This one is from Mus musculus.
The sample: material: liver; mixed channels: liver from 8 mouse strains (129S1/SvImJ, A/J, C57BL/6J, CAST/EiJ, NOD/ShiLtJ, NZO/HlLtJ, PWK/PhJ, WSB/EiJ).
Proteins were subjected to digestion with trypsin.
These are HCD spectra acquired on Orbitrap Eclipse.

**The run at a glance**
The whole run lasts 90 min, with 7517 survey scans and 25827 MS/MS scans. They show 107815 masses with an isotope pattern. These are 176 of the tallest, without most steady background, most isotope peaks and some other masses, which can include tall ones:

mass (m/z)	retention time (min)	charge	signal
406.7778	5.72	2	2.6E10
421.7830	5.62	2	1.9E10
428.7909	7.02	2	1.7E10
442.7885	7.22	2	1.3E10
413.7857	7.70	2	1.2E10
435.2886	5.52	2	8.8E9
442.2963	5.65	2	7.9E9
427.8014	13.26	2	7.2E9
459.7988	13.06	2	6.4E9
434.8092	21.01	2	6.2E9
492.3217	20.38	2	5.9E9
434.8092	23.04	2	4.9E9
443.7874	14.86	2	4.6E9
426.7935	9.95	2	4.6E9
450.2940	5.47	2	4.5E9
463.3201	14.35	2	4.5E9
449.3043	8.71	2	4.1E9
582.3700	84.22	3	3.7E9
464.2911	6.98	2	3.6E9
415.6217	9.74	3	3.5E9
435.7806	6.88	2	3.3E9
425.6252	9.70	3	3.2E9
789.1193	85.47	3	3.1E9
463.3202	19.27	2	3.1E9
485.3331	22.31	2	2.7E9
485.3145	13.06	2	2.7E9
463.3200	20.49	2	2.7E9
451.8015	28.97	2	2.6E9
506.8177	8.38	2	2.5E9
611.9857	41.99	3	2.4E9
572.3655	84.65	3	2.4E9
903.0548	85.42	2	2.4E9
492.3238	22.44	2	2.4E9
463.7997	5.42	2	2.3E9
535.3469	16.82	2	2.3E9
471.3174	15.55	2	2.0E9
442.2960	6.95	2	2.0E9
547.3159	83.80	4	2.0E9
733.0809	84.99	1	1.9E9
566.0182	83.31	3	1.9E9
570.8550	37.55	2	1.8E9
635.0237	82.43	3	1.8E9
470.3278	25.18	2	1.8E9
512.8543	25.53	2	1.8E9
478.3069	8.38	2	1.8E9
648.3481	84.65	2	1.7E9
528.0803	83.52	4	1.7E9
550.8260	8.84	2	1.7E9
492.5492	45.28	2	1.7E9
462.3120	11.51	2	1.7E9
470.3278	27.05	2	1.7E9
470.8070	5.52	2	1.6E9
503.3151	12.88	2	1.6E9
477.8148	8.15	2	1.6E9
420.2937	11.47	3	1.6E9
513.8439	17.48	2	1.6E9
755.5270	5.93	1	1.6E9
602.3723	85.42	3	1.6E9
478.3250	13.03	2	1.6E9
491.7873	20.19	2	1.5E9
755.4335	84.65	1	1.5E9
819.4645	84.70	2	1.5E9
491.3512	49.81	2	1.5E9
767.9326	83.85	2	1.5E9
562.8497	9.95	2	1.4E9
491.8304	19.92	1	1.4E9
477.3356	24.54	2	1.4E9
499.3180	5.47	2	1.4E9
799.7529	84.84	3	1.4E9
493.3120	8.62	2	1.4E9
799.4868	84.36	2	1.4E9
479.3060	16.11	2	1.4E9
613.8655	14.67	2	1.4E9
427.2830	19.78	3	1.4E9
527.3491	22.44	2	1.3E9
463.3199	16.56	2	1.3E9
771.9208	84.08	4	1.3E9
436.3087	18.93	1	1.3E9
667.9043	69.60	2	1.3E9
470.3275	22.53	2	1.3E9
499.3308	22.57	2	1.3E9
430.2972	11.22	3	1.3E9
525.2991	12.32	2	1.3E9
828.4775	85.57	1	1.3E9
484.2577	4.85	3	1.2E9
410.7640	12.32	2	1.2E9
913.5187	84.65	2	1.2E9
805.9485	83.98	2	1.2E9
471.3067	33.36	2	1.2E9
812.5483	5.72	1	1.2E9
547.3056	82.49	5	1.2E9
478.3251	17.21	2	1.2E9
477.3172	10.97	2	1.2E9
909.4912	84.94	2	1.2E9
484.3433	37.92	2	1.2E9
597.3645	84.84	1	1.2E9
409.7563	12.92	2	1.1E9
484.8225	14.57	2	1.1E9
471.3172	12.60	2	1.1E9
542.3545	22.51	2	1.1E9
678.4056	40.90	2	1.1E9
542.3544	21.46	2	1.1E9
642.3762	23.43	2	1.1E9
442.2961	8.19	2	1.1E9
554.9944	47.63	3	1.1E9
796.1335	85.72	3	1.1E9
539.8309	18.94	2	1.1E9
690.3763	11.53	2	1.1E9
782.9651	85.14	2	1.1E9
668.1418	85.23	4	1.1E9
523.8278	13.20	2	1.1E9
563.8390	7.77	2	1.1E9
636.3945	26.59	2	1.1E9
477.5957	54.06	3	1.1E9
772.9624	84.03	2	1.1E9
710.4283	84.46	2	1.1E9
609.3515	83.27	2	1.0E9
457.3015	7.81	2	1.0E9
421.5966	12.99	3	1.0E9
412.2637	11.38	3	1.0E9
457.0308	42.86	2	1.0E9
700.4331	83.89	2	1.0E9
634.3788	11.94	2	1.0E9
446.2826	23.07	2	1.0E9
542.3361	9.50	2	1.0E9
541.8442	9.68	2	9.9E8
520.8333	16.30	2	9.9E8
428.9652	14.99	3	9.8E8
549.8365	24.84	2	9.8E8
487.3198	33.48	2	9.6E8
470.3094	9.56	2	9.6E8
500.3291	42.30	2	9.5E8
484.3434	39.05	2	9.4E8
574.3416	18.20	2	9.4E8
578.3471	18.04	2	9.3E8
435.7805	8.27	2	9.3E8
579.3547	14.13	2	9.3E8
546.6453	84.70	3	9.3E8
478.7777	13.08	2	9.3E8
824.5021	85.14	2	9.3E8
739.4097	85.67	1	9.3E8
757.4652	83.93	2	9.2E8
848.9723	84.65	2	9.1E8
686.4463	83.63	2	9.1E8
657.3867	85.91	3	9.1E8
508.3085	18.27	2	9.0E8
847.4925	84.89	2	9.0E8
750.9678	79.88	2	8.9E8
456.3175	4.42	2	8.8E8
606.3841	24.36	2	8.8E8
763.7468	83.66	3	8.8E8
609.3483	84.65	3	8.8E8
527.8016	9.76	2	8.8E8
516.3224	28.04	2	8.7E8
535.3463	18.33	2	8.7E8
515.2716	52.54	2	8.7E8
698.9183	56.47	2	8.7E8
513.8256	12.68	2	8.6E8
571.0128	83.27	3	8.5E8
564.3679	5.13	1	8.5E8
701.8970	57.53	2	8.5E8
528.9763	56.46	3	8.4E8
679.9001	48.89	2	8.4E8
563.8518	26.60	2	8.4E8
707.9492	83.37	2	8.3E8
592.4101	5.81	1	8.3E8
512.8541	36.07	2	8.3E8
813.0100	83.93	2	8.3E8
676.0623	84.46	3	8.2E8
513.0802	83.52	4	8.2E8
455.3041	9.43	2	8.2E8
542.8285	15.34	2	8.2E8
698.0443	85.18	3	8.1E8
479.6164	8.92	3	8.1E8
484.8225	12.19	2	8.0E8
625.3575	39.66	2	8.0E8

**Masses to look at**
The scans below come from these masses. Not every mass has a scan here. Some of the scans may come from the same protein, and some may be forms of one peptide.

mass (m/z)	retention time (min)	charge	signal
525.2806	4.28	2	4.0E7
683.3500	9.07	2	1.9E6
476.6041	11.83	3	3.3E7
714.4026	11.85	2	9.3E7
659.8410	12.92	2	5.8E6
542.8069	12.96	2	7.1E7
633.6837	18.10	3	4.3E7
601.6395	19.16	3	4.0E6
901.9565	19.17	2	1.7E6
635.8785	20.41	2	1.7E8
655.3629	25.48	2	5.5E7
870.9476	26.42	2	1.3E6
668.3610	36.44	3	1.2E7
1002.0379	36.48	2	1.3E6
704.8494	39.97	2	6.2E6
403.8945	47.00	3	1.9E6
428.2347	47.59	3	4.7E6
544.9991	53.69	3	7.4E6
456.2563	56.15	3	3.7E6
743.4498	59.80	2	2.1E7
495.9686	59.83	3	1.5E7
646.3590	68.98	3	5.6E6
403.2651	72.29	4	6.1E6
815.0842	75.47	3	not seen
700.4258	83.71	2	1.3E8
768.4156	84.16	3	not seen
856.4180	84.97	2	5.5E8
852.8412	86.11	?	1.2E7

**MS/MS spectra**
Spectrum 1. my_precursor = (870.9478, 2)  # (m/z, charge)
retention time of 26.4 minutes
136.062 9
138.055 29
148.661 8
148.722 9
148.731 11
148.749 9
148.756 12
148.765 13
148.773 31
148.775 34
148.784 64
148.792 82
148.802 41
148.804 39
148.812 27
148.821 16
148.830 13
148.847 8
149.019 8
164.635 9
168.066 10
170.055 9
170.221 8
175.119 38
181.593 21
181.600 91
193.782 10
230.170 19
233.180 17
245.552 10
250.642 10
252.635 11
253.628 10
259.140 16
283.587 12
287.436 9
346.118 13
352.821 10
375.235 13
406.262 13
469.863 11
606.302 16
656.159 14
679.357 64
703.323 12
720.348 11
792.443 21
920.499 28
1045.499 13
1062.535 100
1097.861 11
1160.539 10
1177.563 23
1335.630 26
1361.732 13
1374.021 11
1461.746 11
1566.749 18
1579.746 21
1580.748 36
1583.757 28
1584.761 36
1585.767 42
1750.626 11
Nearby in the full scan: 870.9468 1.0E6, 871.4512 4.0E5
Sequences that fit:
- (tmtpro)-TSADLQTNAC(cam)VTR (very strong)
Protein: Arsenite methyltransferase (As3mt, Q91WU5)
Peak identities: 175.12: y1 | 259.14: y2-NH3 | 346.12: int(NAC(cam)) | 375.24: y3 | 406.26: b1 | 606.30: y5 | 679.36: b4 | 703.32: y6-NH3 | 720.35: y6 | 792.44: b5 | 920.50: b6 | 1062.54: y9 | 1160.54: y10-NH3 | 1177.56: y10 | 1335.63: y12

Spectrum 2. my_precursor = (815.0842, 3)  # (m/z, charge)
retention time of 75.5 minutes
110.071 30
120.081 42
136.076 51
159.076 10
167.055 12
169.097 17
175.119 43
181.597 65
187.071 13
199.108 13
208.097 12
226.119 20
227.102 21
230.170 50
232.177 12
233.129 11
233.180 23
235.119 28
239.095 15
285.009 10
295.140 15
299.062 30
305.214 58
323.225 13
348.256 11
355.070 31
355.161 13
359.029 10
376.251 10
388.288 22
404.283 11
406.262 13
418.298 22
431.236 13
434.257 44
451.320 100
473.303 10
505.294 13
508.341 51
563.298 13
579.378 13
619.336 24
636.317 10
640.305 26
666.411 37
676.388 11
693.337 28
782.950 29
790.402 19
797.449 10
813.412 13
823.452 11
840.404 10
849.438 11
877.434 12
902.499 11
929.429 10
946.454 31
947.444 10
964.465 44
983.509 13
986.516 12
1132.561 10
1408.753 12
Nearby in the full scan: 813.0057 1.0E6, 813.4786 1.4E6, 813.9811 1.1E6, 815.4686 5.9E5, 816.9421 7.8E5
Sequences that fit:
- (tmtpro)-EANNGSSPAGSLADAMSQK(tmtpro) (very strong)
Protein: Signal transducer and activator of transcription 5B (Stat5b, P42232)
Peak identities: 226.12: int(PAG) | 305.21: tag ion | 406.26: a1 | 434.26: b1 | 451.32: y1 | 505.29: b2 | 579.38: y2 | 619.34: b3 | 666.41: y3 | 790.40: b5 | 797.45: y4 | 849.44: a6 | 877.43: b6 | 946.45: b7-H2O | 947.44: b7-NH3 | 964.47: b7 | 983.51: y6 | 1132.56: b9

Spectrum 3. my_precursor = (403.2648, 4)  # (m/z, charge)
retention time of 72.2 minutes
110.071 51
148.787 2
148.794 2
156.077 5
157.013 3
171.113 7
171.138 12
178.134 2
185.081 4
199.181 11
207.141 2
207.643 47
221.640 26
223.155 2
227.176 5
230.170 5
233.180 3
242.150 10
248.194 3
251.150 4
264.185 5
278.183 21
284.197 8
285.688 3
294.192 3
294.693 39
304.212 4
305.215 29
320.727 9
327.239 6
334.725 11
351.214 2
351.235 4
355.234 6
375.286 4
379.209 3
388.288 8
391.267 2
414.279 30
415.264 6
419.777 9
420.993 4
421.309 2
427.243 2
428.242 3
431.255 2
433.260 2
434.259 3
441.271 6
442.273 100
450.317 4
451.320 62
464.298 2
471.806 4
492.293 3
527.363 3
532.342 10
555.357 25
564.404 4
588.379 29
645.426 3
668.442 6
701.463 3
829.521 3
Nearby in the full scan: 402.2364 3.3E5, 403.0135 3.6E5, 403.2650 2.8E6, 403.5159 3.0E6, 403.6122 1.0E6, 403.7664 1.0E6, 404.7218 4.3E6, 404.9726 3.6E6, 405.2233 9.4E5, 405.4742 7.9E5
Sequences that fit:
- (tmtpro)-HLLLGAIHK(tmtpro) (very strong)
Protein: Tetratricopeptide repeat protein 39C (Ttc39c, Q8VE09)
Peak identities: 110.07: imm(H) | 171.11: int(LG) | 199.18: int(LL-CO) | 221.64: b1 2+ | 223.16: int(IH-CO) | 227.18: int(LL) | 242.15: int(LGA) | 251.15: int(IH) | 278.18: b2 2+ | 284.20: int(LLG) | 294.69: y2 2+ | 305.22: tag ion | 334.73: b3 2+ | 351.24: y3 2+ | 355.23: int(LLGA) | 379.21: int(GAIH) | 391.27: b4 2+ | 414.28: a1 | 415.26: y5 2+ | 419.78: b5 2+ | 442.27: b1 | 451.32: y1 | 471.81: y6 2+ | 527.36: a2 | 555.36: b2 | 588.38: y2 | 668.44: b3 | 701.46: y3 | 829.52: y5

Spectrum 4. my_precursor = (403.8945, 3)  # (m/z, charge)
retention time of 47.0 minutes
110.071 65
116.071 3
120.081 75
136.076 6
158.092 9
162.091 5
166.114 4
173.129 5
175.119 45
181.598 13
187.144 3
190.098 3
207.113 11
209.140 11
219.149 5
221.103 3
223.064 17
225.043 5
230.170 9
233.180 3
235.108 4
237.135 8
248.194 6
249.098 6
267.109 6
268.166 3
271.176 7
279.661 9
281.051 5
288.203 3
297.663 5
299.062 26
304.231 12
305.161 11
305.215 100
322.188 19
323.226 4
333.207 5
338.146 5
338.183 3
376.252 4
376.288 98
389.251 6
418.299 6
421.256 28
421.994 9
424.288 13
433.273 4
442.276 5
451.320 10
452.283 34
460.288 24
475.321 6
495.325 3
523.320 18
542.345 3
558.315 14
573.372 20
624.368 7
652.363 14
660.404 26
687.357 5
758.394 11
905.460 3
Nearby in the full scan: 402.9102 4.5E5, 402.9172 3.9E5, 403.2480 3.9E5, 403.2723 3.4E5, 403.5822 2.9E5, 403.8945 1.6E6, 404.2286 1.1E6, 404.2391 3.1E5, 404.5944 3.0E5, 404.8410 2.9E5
Sequences that fit:
- (tmtpro)-FAEHVFR (very strong)
Protein: Neuron-specific calcium-binding protein hippocalcin (Hpca, P84075) (or a close relative)
Peak identities: 110.07: imm(H) | 120.08: imm(F) | 158.09: y1-NH3 | 175.12: y1 | 209.14: int(HV-CO) | 237.14: int(HV) | 249.10: int(EH-H2O) | 267.11: int(EH) | 279.66: y4 2+ | 305.16: y2-NH3 | 305.22: tag ion | 322.19: y2 | 338.15: int(AEH) | 421.26: y3 | 424.29: a1 | 452.28: b1 | 495.33: a2 | 523.32: b2 | 558.32: y4 | 624.37: a3 | 652.36: b3 | 687.36: y5 | 758.39: y6

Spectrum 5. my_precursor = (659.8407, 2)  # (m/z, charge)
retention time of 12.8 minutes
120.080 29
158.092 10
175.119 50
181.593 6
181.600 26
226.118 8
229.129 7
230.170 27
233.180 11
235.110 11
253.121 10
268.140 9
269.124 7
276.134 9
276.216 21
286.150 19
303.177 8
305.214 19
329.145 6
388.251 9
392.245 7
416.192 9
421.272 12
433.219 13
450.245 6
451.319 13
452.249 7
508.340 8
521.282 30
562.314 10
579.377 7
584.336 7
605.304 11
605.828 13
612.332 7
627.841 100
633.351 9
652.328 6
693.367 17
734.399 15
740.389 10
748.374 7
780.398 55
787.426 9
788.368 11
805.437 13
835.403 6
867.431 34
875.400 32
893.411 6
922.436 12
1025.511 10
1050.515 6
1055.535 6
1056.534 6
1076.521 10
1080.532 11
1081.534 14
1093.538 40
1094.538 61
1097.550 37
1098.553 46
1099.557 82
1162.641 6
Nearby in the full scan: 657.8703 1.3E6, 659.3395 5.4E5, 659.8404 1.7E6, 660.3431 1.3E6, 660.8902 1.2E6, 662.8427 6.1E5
Sequences that fit:
- (tmtpro)-M(ox)SSATAFQR (very strong)
Protein: Microsomal glutathione S-transferase 1 (Mgst1, Q91VS7)
Peak identities: 120.08: imm(F) | 158.09: y1-NH3 | 175.12: y1 | 286.15: y2-NH3 | 303.18: y2 | 305.21: tag ion | 433.22: y3-NH3 | 450.25: y3 | 452.25: b1 | 521.28: y4 | 562.31: b3-CH4SO | 605.30: y5-NH3 | 627.84: prec-CH4SO 2+ | 633.35: b4-CH4SO | 693.37: y6 | 734.40: b5-CH4SO | 780.40: y7 | 805.44: b6-CH4SO | 867.43: y8

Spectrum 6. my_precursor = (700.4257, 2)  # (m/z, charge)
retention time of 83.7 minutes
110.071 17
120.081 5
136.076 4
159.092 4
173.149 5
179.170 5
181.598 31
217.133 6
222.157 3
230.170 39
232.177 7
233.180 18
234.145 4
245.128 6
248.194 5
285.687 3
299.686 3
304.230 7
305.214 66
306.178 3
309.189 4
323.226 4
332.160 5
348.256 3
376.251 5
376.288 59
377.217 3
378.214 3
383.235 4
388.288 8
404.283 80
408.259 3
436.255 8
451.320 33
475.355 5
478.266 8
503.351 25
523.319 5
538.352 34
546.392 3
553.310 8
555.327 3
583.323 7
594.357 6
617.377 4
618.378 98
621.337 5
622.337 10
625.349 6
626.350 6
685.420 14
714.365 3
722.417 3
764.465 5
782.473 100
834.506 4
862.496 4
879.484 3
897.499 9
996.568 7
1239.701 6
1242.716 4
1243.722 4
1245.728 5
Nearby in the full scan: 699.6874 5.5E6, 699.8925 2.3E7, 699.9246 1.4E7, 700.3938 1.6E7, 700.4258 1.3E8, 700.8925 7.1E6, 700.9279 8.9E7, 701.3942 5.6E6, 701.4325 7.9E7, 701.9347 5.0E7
Sequences that fit:
- (tmtpro)-VVDPFSK(tmtpro) (very strong)
Protein: Small ribosomal subunit protein eS1 (Rps3a, P97351)
Peak identities: 120.08: imm(F) | 217.13: int(PF-CO) | 245.13: int(PF) | 305.21: tag ion | 332.16: int(PFS) | 376.29: a1 | 404.28: b1 | 451.32: y1 | 475.36: a2 | 503.35: b2 | 538.35: y2 | 618.38: b3 | 685.42: y3 | 764.47: y4-H2O | 782.47: y4 | 834.51: a5 | 862.50: b5 | 879.48: y5-H2O | 897.50: y5 | 996.57: y6

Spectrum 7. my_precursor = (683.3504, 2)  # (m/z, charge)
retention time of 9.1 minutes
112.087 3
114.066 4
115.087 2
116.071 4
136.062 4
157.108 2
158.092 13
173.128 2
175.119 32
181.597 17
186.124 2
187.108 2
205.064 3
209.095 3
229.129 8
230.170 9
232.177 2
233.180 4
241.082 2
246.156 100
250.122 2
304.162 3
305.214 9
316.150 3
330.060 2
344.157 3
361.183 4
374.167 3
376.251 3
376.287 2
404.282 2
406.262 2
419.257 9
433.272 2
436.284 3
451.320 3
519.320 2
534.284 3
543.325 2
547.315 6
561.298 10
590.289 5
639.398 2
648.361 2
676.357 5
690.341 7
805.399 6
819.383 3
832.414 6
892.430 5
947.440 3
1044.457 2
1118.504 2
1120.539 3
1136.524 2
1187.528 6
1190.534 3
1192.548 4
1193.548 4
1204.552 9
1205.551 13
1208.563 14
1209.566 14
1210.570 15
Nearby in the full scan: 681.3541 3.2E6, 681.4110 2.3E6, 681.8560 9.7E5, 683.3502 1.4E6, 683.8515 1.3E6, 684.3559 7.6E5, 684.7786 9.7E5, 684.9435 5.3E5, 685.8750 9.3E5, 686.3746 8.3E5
Sequences that fit:
- (tmtpro)-NQEESIDAR (very strong)
Protein: Protein flightless-1 homolog (Flii, Q9JJ28)
Peak identities: 112.09: imm(R-NH3) | 157.11: y1-H2O | 158.09: y1-NH3 | 175.12: y1 | 229.13: y2-NH3 | 246.16: y2 | 305.21: tag ion | 316.15: int(SID) | 344.16: y3-NH3 | 361.18: y3 | 419.26: b1 | 519.32: a2 | 547.32: b2 | 561.30: y5 | 648.36: a3 | 676.36: b3 | 690.34: y6 | 805.40: b4 | 819.38: y7 | 892.43: b5 | 947.44: y8 | 1120.54: b7

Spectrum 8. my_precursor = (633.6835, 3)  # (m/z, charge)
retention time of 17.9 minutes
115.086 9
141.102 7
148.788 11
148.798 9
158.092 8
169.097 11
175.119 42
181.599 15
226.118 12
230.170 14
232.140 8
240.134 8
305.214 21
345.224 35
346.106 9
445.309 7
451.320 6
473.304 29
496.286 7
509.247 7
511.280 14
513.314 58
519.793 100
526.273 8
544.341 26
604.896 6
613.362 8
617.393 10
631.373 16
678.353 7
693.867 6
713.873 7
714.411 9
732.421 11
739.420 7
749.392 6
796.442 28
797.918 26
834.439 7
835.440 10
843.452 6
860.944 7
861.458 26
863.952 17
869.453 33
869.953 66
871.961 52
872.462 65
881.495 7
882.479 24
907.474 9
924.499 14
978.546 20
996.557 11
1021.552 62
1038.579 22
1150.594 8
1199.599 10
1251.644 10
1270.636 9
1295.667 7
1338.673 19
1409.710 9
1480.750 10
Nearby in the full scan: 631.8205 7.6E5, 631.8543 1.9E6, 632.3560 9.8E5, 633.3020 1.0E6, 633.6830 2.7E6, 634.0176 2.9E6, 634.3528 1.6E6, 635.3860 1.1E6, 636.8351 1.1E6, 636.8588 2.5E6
Sequences that fit:
- (tmtpro)-PAASTEPQGSRPALGR (very strong)
Protein: START domain-containing protein 10 (Stard10, Q9JMD3)
Peak identities: 141.10: int(PA-CO) | 158.09: y1-NH3 | 169.10: int(PA) | 175.12: y1 | 226.12: int(PQ) | 232.14: y2 | 305.21: tag ion | 345.22: y3 | 445.31: a2 | 473.30: b2 | 496.29: y5-NH3 | 511.28: y10-NH3 2+ | 513.31: y5 | 519.79: y10 2+ | 526.27: int(PQGSR) | 544.34: b3 | 613.36: b4-H2O | 631.37: b4 | 678.35: y13 2+ | 693.87: b11 2+ | 713.87: y14 2+ | 714.41: b5-H2O | 732.42: b5 | 739.42: y7-NH3 | 749.39: y15 2+ | 796.44: y8-NH3 | 843.45: b6-H2O | 861.46: b6 | 924.50: y9-NH3 | 1021.55: y10-NH3 | 1038.58: y10 | 1150.59: y11-NH3 | 1251.64: y12-NH3 | 1338.67: y13-NH3 | 1409.71: y14-NH3 | 1480.75: y15-NH3

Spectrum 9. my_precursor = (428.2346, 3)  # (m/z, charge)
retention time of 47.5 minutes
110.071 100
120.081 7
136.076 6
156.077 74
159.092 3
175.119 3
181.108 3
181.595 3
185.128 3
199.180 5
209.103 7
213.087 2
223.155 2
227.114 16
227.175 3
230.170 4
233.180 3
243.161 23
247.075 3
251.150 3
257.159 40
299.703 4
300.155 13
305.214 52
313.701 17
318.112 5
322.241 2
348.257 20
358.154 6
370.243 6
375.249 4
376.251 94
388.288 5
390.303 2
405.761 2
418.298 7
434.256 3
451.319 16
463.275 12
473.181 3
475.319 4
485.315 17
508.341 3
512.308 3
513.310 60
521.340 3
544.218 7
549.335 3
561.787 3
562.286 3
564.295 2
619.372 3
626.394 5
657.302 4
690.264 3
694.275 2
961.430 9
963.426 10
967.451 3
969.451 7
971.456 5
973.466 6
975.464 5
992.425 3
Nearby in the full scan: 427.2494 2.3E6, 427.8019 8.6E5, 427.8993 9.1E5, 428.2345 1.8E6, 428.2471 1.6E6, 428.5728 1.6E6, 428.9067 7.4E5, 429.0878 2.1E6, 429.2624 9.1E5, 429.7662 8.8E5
Sequences that fit:
- (tmtpro)-AHLLADMAH (very strong)
Protein: Serine hydroxymethyltransferase, mitochondrial (Shmt2, Q9CZN7)
Peak identities: 110.07: imm(H) | 156.08: y1 | 185.13: int(LA) | 199.18: int(LL-CO) | 209.10: y2-H2O | 223.16: int(HL-CO) | 227.11: y2 | 227.18: int(LL) | 247.08: int(DM) | 251.15: int(HL) | 257.16: b2 2+ | 300.16: int(LAD) | 305.21: tag ion | 313.70: b3 2+ | 318.11: int(ADM) | 348.26: a1 | 358.15: y3 | 370.24: b4 2+ | 376.25: b1 | 405.76: b5 2+ | 463.28: b6 2+ | 473.18: y4 | 485.32: a2 | 513.31: b2 | 544.22: y5 | 626.39: b3 | 657.30: y6

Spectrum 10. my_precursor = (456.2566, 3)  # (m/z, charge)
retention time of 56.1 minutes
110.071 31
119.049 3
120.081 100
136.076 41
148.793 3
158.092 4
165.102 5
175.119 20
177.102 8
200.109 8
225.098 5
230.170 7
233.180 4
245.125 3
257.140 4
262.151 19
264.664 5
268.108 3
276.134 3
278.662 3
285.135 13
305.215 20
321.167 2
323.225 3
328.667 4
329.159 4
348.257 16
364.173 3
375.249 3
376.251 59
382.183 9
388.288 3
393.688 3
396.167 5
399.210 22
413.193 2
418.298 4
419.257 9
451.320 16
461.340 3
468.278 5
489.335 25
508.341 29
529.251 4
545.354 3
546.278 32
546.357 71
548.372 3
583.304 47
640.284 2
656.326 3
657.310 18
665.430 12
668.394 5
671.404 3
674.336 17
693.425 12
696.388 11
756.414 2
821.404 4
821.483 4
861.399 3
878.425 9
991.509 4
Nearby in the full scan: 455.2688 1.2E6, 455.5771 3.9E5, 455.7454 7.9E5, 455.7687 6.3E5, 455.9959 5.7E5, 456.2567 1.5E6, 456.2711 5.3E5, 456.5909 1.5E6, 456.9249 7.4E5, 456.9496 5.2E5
Sequences that fit:
- (tmtpro)-ALGFQFHSR (very strong)
Protein: Mitochondrial import inner membrane translocase subunit TIM44 (Timm44, O35857)
Peak identities: 110.07: imm(H) | 120.08: imm(F) | 158.09: y1-NH3 | 175.12: y1 | 200.11: y3 2+ | 225.10: int(HS) | 245.13: y2-NH3 | 257.14: int(FH-CO) | 262.15: y2 | 276.13: int(FQ) | 285.14: int(FH) | 305.22: tag ion | 328.67: y5-H2O 2+ | 329.16: y5-NH3 2+ | 348.26: a1 | 376.25: b1 | 382.18: y3-NH3 | 399.21: y3 | 413.19: int(QFH) | 461.34: a2 | 489.34: b2 | 529.25: y4-NH3 | 546.28: y4 | 546.36: b3 | 656.33: y5-H2O | 657.31: y5-NH3 | 665.43: a4 | 674.34: y5 | 693.43: b4 | 821.40: y6 | 821.48: b5 | 861.40: y7-NH3 | 878.43: y7 | 991.51: y8

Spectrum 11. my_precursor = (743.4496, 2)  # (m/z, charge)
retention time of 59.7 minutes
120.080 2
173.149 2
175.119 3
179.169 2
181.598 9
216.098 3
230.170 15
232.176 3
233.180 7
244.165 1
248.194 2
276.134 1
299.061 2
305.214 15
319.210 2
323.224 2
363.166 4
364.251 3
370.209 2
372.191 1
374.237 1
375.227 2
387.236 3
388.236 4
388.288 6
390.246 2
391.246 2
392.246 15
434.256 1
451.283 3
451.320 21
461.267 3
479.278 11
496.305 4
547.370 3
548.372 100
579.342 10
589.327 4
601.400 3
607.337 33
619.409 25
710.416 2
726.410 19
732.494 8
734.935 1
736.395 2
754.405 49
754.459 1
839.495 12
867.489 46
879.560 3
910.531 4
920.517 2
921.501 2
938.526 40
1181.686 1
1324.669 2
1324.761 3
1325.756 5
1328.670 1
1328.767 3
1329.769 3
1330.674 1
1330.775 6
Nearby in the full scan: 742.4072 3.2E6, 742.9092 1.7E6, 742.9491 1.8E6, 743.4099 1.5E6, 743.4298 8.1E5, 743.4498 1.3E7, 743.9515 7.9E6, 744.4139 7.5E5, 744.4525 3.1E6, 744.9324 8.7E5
Sequences that fit:
- (tmtpro)-SSQFLAPK(tmtpro) (very strong)
Protein: START domain-containing protein 10 (Stard10, Q9JMD3)
Peak identities: 120.08: imm(F) | 216.10: int(SQ) | 276.13: int(QF) | 305.21: tag ion | 363.17: int(SQF) | 364.25: a1 | 392.25: b1 | 451.28: a2 | 451.32: y1 | 461.27: b2-H2O | 479.28: b2 | 548.37: y2 | 579.34: a3 | 589.33: b3-H2O | 601.40: y3-H2O | 607.34: b3 | 619.41: y3 | 726.41: a4 | 732.49: y4 | 734.94: prec-NH3 2+ | 736.40: b4-H2O | 754.41: b4 | 839.50: a5 | 867.49: b5 | 879.56: y5 | 910.53: a6 | 920.52: b6-H2O | 921.50: b6-NH3 | 938.53: b6

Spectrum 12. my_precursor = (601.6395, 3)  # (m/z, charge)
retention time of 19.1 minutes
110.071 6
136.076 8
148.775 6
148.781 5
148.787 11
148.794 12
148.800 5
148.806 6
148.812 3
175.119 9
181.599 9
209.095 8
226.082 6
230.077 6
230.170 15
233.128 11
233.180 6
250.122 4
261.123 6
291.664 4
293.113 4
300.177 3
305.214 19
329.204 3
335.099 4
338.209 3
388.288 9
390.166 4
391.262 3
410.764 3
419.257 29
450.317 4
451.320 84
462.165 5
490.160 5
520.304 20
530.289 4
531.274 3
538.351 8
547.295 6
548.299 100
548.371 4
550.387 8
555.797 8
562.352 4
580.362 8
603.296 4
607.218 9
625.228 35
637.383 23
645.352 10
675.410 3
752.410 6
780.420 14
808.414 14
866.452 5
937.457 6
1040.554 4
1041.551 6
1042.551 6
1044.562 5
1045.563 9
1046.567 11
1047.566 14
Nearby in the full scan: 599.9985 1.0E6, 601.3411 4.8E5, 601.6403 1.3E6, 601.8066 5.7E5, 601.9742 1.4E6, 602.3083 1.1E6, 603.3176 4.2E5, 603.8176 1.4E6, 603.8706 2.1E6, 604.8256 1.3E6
Sequences that fit:
- (tmtpro)-NEPYENDGEK(tmtpro) (very strong)
Protein: Phosphatidylinositol transfer protein beta isoform (Pitpnb, P53811)
Peak identities: 136.08: imm(Y) | 230.08: int(ND) | 233.13: int(PY-CO) | 261.12: int(PY) | 293.11: int(YE) | 305.21: tag ion | 390.17: int(EPY) | 391.26: a1 | 419.26: b1 | 451.32: y1 | 520.30: a2 | 530.29: b2-H2O | 531.27: b2-NH3 | 548.30: b2 | 562.35: y2-H2O | 580.36: y2 | 637.38: y3 | 645.35: b3 | 752.41: y4 | 780.42: a4 | 808.41: b4 | 866.45: y5 | 937.46: b5

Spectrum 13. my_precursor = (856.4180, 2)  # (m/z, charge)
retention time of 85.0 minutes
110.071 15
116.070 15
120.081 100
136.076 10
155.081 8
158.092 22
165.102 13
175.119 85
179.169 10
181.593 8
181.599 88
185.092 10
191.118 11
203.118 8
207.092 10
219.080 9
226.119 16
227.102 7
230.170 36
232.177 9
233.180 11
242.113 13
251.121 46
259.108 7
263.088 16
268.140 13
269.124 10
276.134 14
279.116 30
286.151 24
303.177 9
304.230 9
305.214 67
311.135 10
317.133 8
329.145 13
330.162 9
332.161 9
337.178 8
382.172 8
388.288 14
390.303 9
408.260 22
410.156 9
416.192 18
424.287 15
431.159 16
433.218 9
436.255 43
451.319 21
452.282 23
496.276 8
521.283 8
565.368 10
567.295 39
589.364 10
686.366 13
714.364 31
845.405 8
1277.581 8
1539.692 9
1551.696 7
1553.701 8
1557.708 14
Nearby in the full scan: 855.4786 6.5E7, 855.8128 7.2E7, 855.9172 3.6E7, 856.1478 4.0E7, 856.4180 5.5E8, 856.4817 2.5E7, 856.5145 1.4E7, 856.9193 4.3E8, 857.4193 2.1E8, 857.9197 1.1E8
Against scan 5, this peptide measures about 393.15 Da heavier. The peaks in common include that scan's y1, y2 and y4. Shifted by that mass: that scan's b1 to 845.41 (b4 here).
Sequences that fit:
- (tmtpro)-MMFMSSATAFQR (very strong)
Protein: Microsomal glutathione S-transferase 1 (Mgst1, Q91VS7)
Peak identities: 120.08: imm(F) | 158.09: y1-NH3 | 175.12: y1 | 286.15: y2-NH3 | 303.18: y2 | 305.21: tag ion | 408.26: a1 | 410.16: int(MFM) | 433.22: y3-NH3 | 436.26: b1 | 521.28: y4 | 567.30: b2 | 686.37: a3 | 714.36: b3 | 845.41: b4

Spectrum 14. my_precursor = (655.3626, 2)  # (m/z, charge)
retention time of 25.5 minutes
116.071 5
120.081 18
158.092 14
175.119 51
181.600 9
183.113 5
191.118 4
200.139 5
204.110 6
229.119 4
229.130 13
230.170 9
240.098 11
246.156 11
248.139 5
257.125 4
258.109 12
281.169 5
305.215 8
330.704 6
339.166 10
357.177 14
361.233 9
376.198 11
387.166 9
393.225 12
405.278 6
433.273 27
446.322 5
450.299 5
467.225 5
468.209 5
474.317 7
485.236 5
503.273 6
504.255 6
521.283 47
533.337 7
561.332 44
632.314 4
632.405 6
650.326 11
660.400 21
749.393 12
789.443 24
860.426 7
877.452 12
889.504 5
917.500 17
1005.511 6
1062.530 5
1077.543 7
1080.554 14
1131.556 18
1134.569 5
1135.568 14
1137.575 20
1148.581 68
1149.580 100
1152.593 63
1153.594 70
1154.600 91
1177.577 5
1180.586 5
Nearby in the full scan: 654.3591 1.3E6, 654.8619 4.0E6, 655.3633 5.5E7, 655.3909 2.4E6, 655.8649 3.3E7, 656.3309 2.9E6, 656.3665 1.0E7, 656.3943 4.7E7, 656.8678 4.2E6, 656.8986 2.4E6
Sequences that fit:
- (tmtpro)-QQVEQFAR (very strong)
Protein: Serine hydroxymethyltransferase, mitochondrial (Shmt2, Q9CZN7)
Peak identities: 120.08: imm(F) | 158.09: y1-NH3 | 175.12: y1 | 229.13: y2-NH3 | 246.16: y2 | 305.22: tag ion | 339.17: int(QVE-H2O) | 357.18: int(QVE) | 376.20: y3-NH3 | 393.23: y3 | 405.28: a1 | 433.27: b1 | 485.24: int(QVEQ) | 503.27: y4-H2O | 504.26: y4-NH3 | 521.28: y4 | 533.34: a2 | 561.33: b2 | 632.31: y5-H2O | 632.41: a3 | 650.33: y5 | 660.40: b3 | 749.39: y6 | 789.44: b4 | 860.43: y7-NH3 | 877.45: y7 | 889.50: a5 | 917.50: b5

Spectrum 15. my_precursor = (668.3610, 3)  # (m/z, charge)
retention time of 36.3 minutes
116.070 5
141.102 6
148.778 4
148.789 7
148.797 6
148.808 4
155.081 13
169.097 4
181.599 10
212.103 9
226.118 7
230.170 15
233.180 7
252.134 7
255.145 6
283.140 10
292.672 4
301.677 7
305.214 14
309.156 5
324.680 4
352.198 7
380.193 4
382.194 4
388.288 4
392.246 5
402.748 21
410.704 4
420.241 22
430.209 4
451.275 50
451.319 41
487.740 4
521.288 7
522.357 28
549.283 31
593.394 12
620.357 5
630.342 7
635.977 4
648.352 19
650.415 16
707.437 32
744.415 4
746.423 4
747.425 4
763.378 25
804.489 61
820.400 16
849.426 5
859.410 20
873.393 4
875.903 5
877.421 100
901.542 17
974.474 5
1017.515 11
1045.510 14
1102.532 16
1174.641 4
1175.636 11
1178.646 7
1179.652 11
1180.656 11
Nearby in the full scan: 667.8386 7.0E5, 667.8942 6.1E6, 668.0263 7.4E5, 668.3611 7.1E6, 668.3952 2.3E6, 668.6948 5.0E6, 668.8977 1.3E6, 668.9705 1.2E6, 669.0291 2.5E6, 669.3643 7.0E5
Sequences that fit:
- (tmtpro)-DEVDGGPAGPPGGAAK(tmtpro) (very strong)
Protein: Cell cycle control protein 50A (Tmem30a, Q8VEK0)
Peak identities: 141.10: int(PA-CO) | 155.08: int(GP) | 169.10: int(PA) | 212.10: int(GGP) | 226.12: int(GPA) | 252.13: int(GPP) | 283.14: int(GGPA) | 305.21: tag ion | 309.16: int(GPPG) | 380.19: int(PPGGA) | 392.25: a1 | 402.75: y6 2+ | 420.24: b1 | 451.28: y7 2+ | 451.32: y1 | 521.29: a2 | 522.36: y2 | 549.28: b2 | 593.39: y3 | 620.36: a3 | 630.34: b3-H2O | 648.35: b3 | 650.42: y4 | 707.44: y5 | 763.38: b4 | 804.49: y6 | 820.40: b5 | 849.43: a6 | 859.41: b6-H2O | 877.42: b6 | 901.54: y7 | 974.47: b7 | 1017.52: a8 | 1045.51: b8 | 1102.53: b9

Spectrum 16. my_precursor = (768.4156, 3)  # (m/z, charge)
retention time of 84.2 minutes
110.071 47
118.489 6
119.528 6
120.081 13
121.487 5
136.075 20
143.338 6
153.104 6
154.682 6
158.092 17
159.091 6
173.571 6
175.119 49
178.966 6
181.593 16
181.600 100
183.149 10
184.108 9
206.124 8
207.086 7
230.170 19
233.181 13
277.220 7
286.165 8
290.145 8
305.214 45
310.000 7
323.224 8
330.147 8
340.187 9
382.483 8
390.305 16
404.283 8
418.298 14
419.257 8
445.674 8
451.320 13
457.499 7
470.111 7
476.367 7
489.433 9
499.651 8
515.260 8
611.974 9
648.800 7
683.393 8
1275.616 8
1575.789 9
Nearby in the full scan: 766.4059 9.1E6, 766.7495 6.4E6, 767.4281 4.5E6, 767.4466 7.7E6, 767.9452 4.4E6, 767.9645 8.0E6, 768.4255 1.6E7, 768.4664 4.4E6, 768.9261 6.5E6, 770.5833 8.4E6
Sequences that fit: no reliable match

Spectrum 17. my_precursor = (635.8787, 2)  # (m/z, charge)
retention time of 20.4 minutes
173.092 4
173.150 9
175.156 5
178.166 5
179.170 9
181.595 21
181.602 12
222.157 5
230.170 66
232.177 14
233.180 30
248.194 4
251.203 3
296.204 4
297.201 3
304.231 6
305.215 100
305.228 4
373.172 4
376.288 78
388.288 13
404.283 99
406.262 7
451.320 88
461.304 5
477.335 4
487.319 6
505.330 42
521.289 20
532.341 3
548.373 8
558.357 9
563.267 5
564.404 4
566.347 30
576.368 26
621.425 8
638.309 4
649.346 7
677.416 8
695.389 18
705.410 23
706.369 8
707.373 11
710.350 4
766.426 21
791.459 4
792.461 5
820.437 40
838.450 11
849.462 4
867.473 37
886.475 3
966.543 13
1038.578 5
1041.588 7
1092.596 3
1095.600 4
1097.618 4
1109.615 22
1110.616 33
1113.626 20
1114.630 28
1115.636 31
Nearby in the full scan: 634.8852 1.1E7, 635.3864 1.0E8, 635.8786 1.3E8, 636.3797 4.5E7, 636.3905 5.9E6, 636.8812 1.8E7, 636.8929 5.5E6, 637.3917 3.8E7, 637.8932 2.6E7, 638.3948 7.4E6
Sequences that fit: unidentified

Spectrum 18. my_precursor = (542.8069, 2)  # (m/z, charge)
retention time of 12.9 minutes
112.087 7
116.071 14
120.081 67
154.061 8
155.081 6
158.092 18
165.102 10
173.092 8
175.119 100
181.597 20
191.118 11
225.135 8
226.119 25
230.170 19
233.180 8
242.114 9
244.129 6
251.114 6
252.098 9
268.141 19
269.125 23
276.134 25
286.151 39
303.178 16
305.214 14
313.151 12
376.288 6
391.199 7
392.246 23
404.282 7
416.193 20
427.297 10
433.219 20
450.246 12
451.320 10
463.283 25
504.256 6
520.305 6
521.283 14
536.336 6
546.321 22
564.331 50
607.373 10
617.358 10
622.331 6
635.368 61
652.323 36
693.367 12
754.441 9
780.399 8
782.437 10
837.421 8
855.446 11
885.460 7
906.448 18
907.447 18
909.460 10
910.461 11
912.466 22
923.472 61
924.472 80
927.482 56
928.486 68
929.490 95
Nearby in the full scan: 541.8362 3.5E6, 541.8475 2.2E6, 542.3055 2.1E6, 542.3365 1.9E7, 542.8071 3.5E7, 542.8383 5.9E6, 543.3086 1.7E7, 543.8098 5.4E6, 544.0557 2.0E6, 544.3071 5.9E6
Compared with scan 13, this peptide measures about 627.22 Da lighter. Recurring here: scan 13's y1, y2 and y4.
Sequences that fit:
- (tmtpro)-SATAFQR (very strong)
Protein: Microsomal glutathione S-transferase 1 (Mgst1, Q91VS7)
Peak identities: 112.09: imm(R-NH3) | 120.08: imm(F) | 158.09: y1-NH3 | 175.12: y1 | 226.12: int(ATA-H2O) | 244.13: int(ATA) | 286.15: y2-NH3 | 303.18: y2 | 305.21: tag ion | 391.20: int(ATAF) | 392.25: b1 | 433.22: y3-NH3 | 450.25: y3 | 463.28: b2 | 504.26: y4-NH3 | 521.28: y4 | 536.34: a3 | 546.32: b3-H2O | 564.33: b3 | 607.37: a4 | 617.36: b4-H2O | 622.33: y5 | 635.37: b4 | 693.37: y6 | 754.44: a5 | 782.44: b5

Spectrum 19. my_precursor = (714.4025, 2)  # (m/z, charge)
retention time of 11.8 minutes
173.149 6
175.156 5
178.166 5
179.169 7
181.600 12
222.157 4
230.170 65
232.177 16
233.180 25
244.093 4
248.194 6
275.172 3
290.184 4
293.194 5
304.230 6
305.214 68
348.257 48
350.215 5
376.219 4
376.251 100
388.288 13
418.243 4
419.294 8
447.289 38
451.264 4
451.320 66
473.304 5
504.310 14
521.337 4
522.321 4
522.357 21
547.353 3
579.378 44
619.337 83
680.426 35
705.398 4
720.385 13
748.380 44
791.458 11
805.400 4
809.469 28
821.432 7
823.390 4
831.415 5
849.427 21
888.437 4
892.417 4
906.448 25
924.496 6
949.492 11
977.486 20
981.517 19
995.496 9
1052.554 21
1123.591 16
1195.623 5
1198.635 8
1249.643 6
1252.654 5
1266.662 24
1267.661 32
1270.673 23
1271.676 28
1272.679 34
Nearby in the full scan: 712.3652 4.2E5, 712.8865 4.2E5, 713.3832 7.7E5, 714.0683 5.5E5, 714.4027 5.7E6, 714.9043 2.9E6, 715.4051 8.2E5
Sequences that fit:
- (tmtpro)-AAGDETGAK(tmtpro) (very strong)
Protein: Small ribosomal subunit protein eS1 (Rps3a, P97351)
Peak identities: 244.09: int(AGD) | 305.21: tag ion | 348.26: a1 | 376.25: b1 | 419.29: a2 | 447.29: b2 | 451.32: y1 | 504.31: b3 | 522.36: y2 | 579.38: y3 | 619.34: b4 | 680.43: y4 | 705.40: prec-H2O 2+ | 720.39: a5 | 748.38: b5 | 791.46: y5-H2O | 809.47: y5 | 821.43: a6 | 831.42: b6-H2O | 849.43: b6 | 888.44: b7-H2O | 906.45: b7 | 924.50: y6 | 949.49: a8 | 977.49: b8 | 981.52: y7 | 1052.55: y8

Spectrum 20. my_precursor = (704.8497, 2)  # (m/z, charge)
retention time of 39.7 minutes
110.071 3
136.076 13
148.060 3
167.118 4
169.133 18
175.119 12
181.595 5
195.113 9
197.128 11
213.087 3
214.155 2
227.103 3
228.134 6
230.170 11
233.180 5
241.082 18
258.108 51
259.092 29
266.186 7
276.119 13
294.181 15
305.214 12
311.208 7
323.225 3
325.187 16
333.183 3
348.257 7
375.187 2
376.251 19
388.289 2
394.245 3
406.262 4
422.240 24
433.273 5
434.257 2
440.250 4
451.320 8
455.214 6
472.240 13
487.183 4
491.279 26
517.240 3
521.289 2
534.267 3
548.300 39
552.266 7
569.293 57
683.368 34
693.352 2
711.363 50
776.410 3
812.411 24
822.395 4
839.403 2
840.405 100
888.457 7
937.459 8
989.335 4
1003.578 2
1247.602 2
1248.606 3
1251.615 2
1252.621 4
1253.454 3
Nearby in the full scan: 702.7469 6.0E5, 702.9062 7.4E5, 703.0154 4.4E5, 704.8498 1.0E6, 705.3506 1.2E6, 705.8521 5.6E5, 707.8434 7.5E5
Sequences that fit:
- (tmtpro)-ADGYEPPVQE (very strong)
Protein: Small ribosomal subunit protein eS1 (Rps3a, P97351)
Peak identities: 136.08: imm(Y) | 148.06: y1 | 167.12: int(PP-CO) | 169.13: int(PV-CO) | 195.11: int(PP) | 197.13: int(PV) | 227.10: int(EP) | 228.13: int(VQ) | 258.11: y2-H2O | 259.09: y2-NH3 | 276.12: y2 | 294.18: int(PPV) | 305.21: tag ion | 325.19: int(PVQ) | 348.26: a1 | 375.19: y3 | 376.25: b1 | 422.24: int(PPVQ) | 455.21: y4-NH3 | 472.24: y4 | 491.28: b2 | 548.30: b3 | 552.27: y5-NH3 | 569.29: y5 | 683.37: a4 | 693.35: b4-H2O | 711.36: b4 | 812.41: a5 | 822.40: b5-H2O | 840.41: b5 | 937.46: b6

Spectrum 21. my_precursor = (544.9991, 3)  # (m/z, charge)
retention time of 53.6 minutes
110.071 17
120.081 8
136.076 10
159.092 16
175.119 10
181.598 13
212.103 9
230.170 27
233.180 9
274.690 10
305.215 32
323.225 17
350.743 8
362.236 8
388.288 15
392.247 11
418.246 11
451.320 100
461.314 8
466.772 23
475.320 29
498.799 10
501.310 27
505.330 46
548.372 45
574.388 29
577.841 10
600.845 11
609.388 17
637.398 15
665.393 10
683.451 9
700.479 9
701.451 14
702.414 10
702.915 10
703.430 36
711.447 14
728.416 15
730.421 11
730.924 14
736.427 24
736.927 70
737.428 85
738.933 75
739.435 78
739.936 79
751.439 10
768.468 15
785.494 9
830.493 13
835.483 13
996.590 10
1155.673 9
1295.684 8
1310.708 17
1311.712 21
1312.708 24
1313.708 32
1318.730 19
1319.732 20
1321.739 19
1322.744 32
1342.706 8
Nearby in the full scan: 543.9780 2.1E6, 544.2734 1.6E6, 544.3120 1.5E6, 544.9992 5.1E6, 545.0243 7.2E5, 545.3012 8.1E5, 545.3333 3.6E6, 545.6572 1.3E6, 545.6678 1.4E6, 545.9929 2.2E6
Sequences that fit:
- (tmtpro)-RGPLGPNWK(tmtpro) (very strong)
Protein: Phosphatidylinositol transfer protein beta isoform (Pitpnb, P53811) (or a close relative)
Peak identities: 159.09: imm(W) | 305.22: tag ion | 451.32: y1 | 461.31: b1 | 498.80: b7 2+ | 501.31: b2-NH3 | 637.40: y2 | 711.45: b4-NH3 | 751.44: y3 | 768.47: b5-NH3 | 785.49: b5 | 996.59: b7

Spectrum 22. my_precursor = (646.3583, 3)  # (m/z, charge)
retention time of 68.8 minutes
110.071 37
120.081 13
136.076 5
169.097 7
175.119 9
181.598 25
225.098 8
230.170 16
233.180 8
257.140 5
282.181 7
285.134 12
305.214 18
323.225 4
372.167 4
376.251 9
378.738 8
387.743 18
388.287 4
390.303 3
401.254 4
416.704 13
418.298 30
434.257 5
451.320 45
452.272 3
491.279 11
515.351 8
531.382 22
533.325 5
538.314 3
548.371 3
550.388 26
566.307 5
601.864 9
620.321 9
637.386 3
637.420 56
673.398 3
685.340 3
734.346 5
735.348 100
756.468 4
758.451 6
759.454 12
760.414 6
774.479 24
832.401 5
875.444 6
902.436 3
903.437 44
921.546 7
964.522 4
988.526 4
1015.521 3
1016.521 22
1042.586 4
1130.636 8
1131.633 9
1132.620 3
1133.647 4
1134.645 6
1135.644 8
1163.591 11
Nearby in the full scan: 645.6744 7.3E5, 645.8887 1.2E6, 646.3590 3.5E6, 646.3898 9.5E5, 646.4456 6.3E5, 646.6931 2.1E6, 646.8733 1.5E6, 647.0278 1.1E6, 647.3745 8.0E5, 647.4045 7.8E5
Sequences that fit:
- (tmtpro)-ADEDPALFHSVK(tmtpro) (very strong)
Protein: Phosphatidylinositol transfer protein beta isoform (Pitpnb, P53811)
Peak identities: 110.07: imm(H) | 120.08: imm(F) | 169.10: int(PA) | 225.10: int(HS) | 257.14: int(FH-CO) | 282.18: int(PAL) | 285.13: int(FH) | 305.21: tag ion | 372.17: int(FHS) | 376.25: b1 | 378.74: y4-H2O 2+ | 387.74: y4 2+ | 451.32: y1 | 452.27: y5-H2O 2+ | 491.28: b2 | 550.39: y2 | 566.31: int(PALFH) | 601.86: y8 2+ | 620.32: b3 | 637.42: y3 | 685.34: b10-H2O 2+ | 735.35: b4 | 756.47: y4-H2O | 774.48: y4 | 832.40: b5 | 875.44: a6 | 903.44: b6 | 921.55: y5 | 988.53: a7 | 1016.52: b7 | 1163.59: b8

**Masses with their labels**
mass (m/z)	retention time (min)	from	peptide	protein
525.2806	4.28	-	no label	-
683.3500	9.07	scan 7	(tmtpro)-NQEESIDAR	Flii
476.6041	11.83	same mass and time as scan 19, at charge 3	(tmtpro)-AAGDETGAK(tmtpro)	Rps3a
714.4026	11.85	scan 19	(tmtpro)-AAGDETGAK(tmtpro)	Rps3a
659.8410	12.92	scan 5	(tmtpro)-M(ox)SSATAFQR	Mgst1
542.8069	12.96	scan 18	(tmtpro)-SATAFQR	Mgst1
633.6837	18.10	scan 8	(tmtpro)-PAASTEPQGSRPALGR	Stard10
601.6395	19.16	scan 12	(tmtpro)-NEPYENDGEK(tmtpro)	Pitpnb
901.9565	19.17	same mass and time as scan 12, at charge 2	(tmtpro)-NEPYENDGEK(tmtpro)	Pitpnb
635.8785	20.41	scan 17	no label	-
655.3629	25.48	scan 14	(tmtpro)-QQVEQFAR	Shmt2
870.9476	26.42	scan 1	(tmtpro)-TSADLQTNAC(cam)VTR	As3mt
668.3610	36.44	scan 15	(tmtpro)-DEVDGGPAGPPGGAAK(tmtpro)	Tmem30a
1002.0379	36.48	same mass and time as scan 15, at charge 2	(tmtpro)-DEVDGGPAGPPGGAAK(tmtpro)	Tmem30a
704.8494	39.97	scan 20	(tmtpro)-ADGYEPPVQE	Rps3a
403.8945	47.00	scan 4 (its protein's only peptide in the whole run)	(tmtpro)-FAEHVFR	Hpca (or a close relative) (rests on one peptide)
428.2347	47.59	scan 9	(tmtpro)-AHLLADMAH	Shmt2
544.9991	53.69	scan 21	(tmtpro)-RGPLGPNWK(tmtpro)	Pitpnb (or a close relative)
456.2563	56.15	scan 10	(tmtpro)-ALGFQFHSR	Timm44
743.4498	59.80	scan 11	(tmtpro)-SSQFLAPK(tmtpro)	Stard10
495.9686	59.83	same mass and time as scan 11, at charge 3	(tmtpro)-SSQFLAPK(tmtpro)	Stard10
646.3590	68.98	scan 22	(tmtpro)-ADEDPALFHSVK(tmtpro)	Pitpnb
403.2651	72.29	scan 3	(tmtpro)-HLLLGAIHK(tmtpro)	Ttc39c
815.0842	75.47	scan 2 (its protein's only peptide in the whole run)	(tmtpro)-EANNGSSPAGSLADAMSQK(tmtpro)	Stat5b (rests on one peptide)
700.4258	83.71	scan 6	(tmtpro)-VVDPFSK(tmtpro)	Rps3a
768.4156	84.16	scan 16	no label	-
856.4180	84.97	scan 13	(tmtpro)-MMFMSSATAFQR	Mgst1
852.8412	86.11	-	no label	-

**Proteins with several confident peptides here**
- Scans 5, 13 and 18: 3 peptides of Microsomal glutathione S-transferase 1 (Mgst1, Q91VS7). These scans cover residues 27-38 of its 155 residues.
- Scans 6, 19 and 20: 3 peptides of Small ribosomal subunit protein eS1 (Rps3a, P97351). These scans cover residues 21-27, 241-249 and 253-262 of its 264 residues.
- Scans 8 and 11: 2 peptides of START domain-containing protein 10 (Stard10, Q9JMD3). These scans cover residues 4-19 and 203-210 of its 291 residues.
- Scans 9 and 14: 2 peptides of Serine hydroxymethyltransferase, mitochondrial (Shmt2, Q9CZN7). These scans cover residues 246-254 and 487-494 of its 504 residues.
- Scans 12, 21 and 22: 3 peptides of Phosphatidylinositol transfer protein beta isoform (Pitpnb, P53811). These scans cover residues 45-54, 156-167 and 170-178 of its 271 residues. 1 of the peptides could also come from a close relative.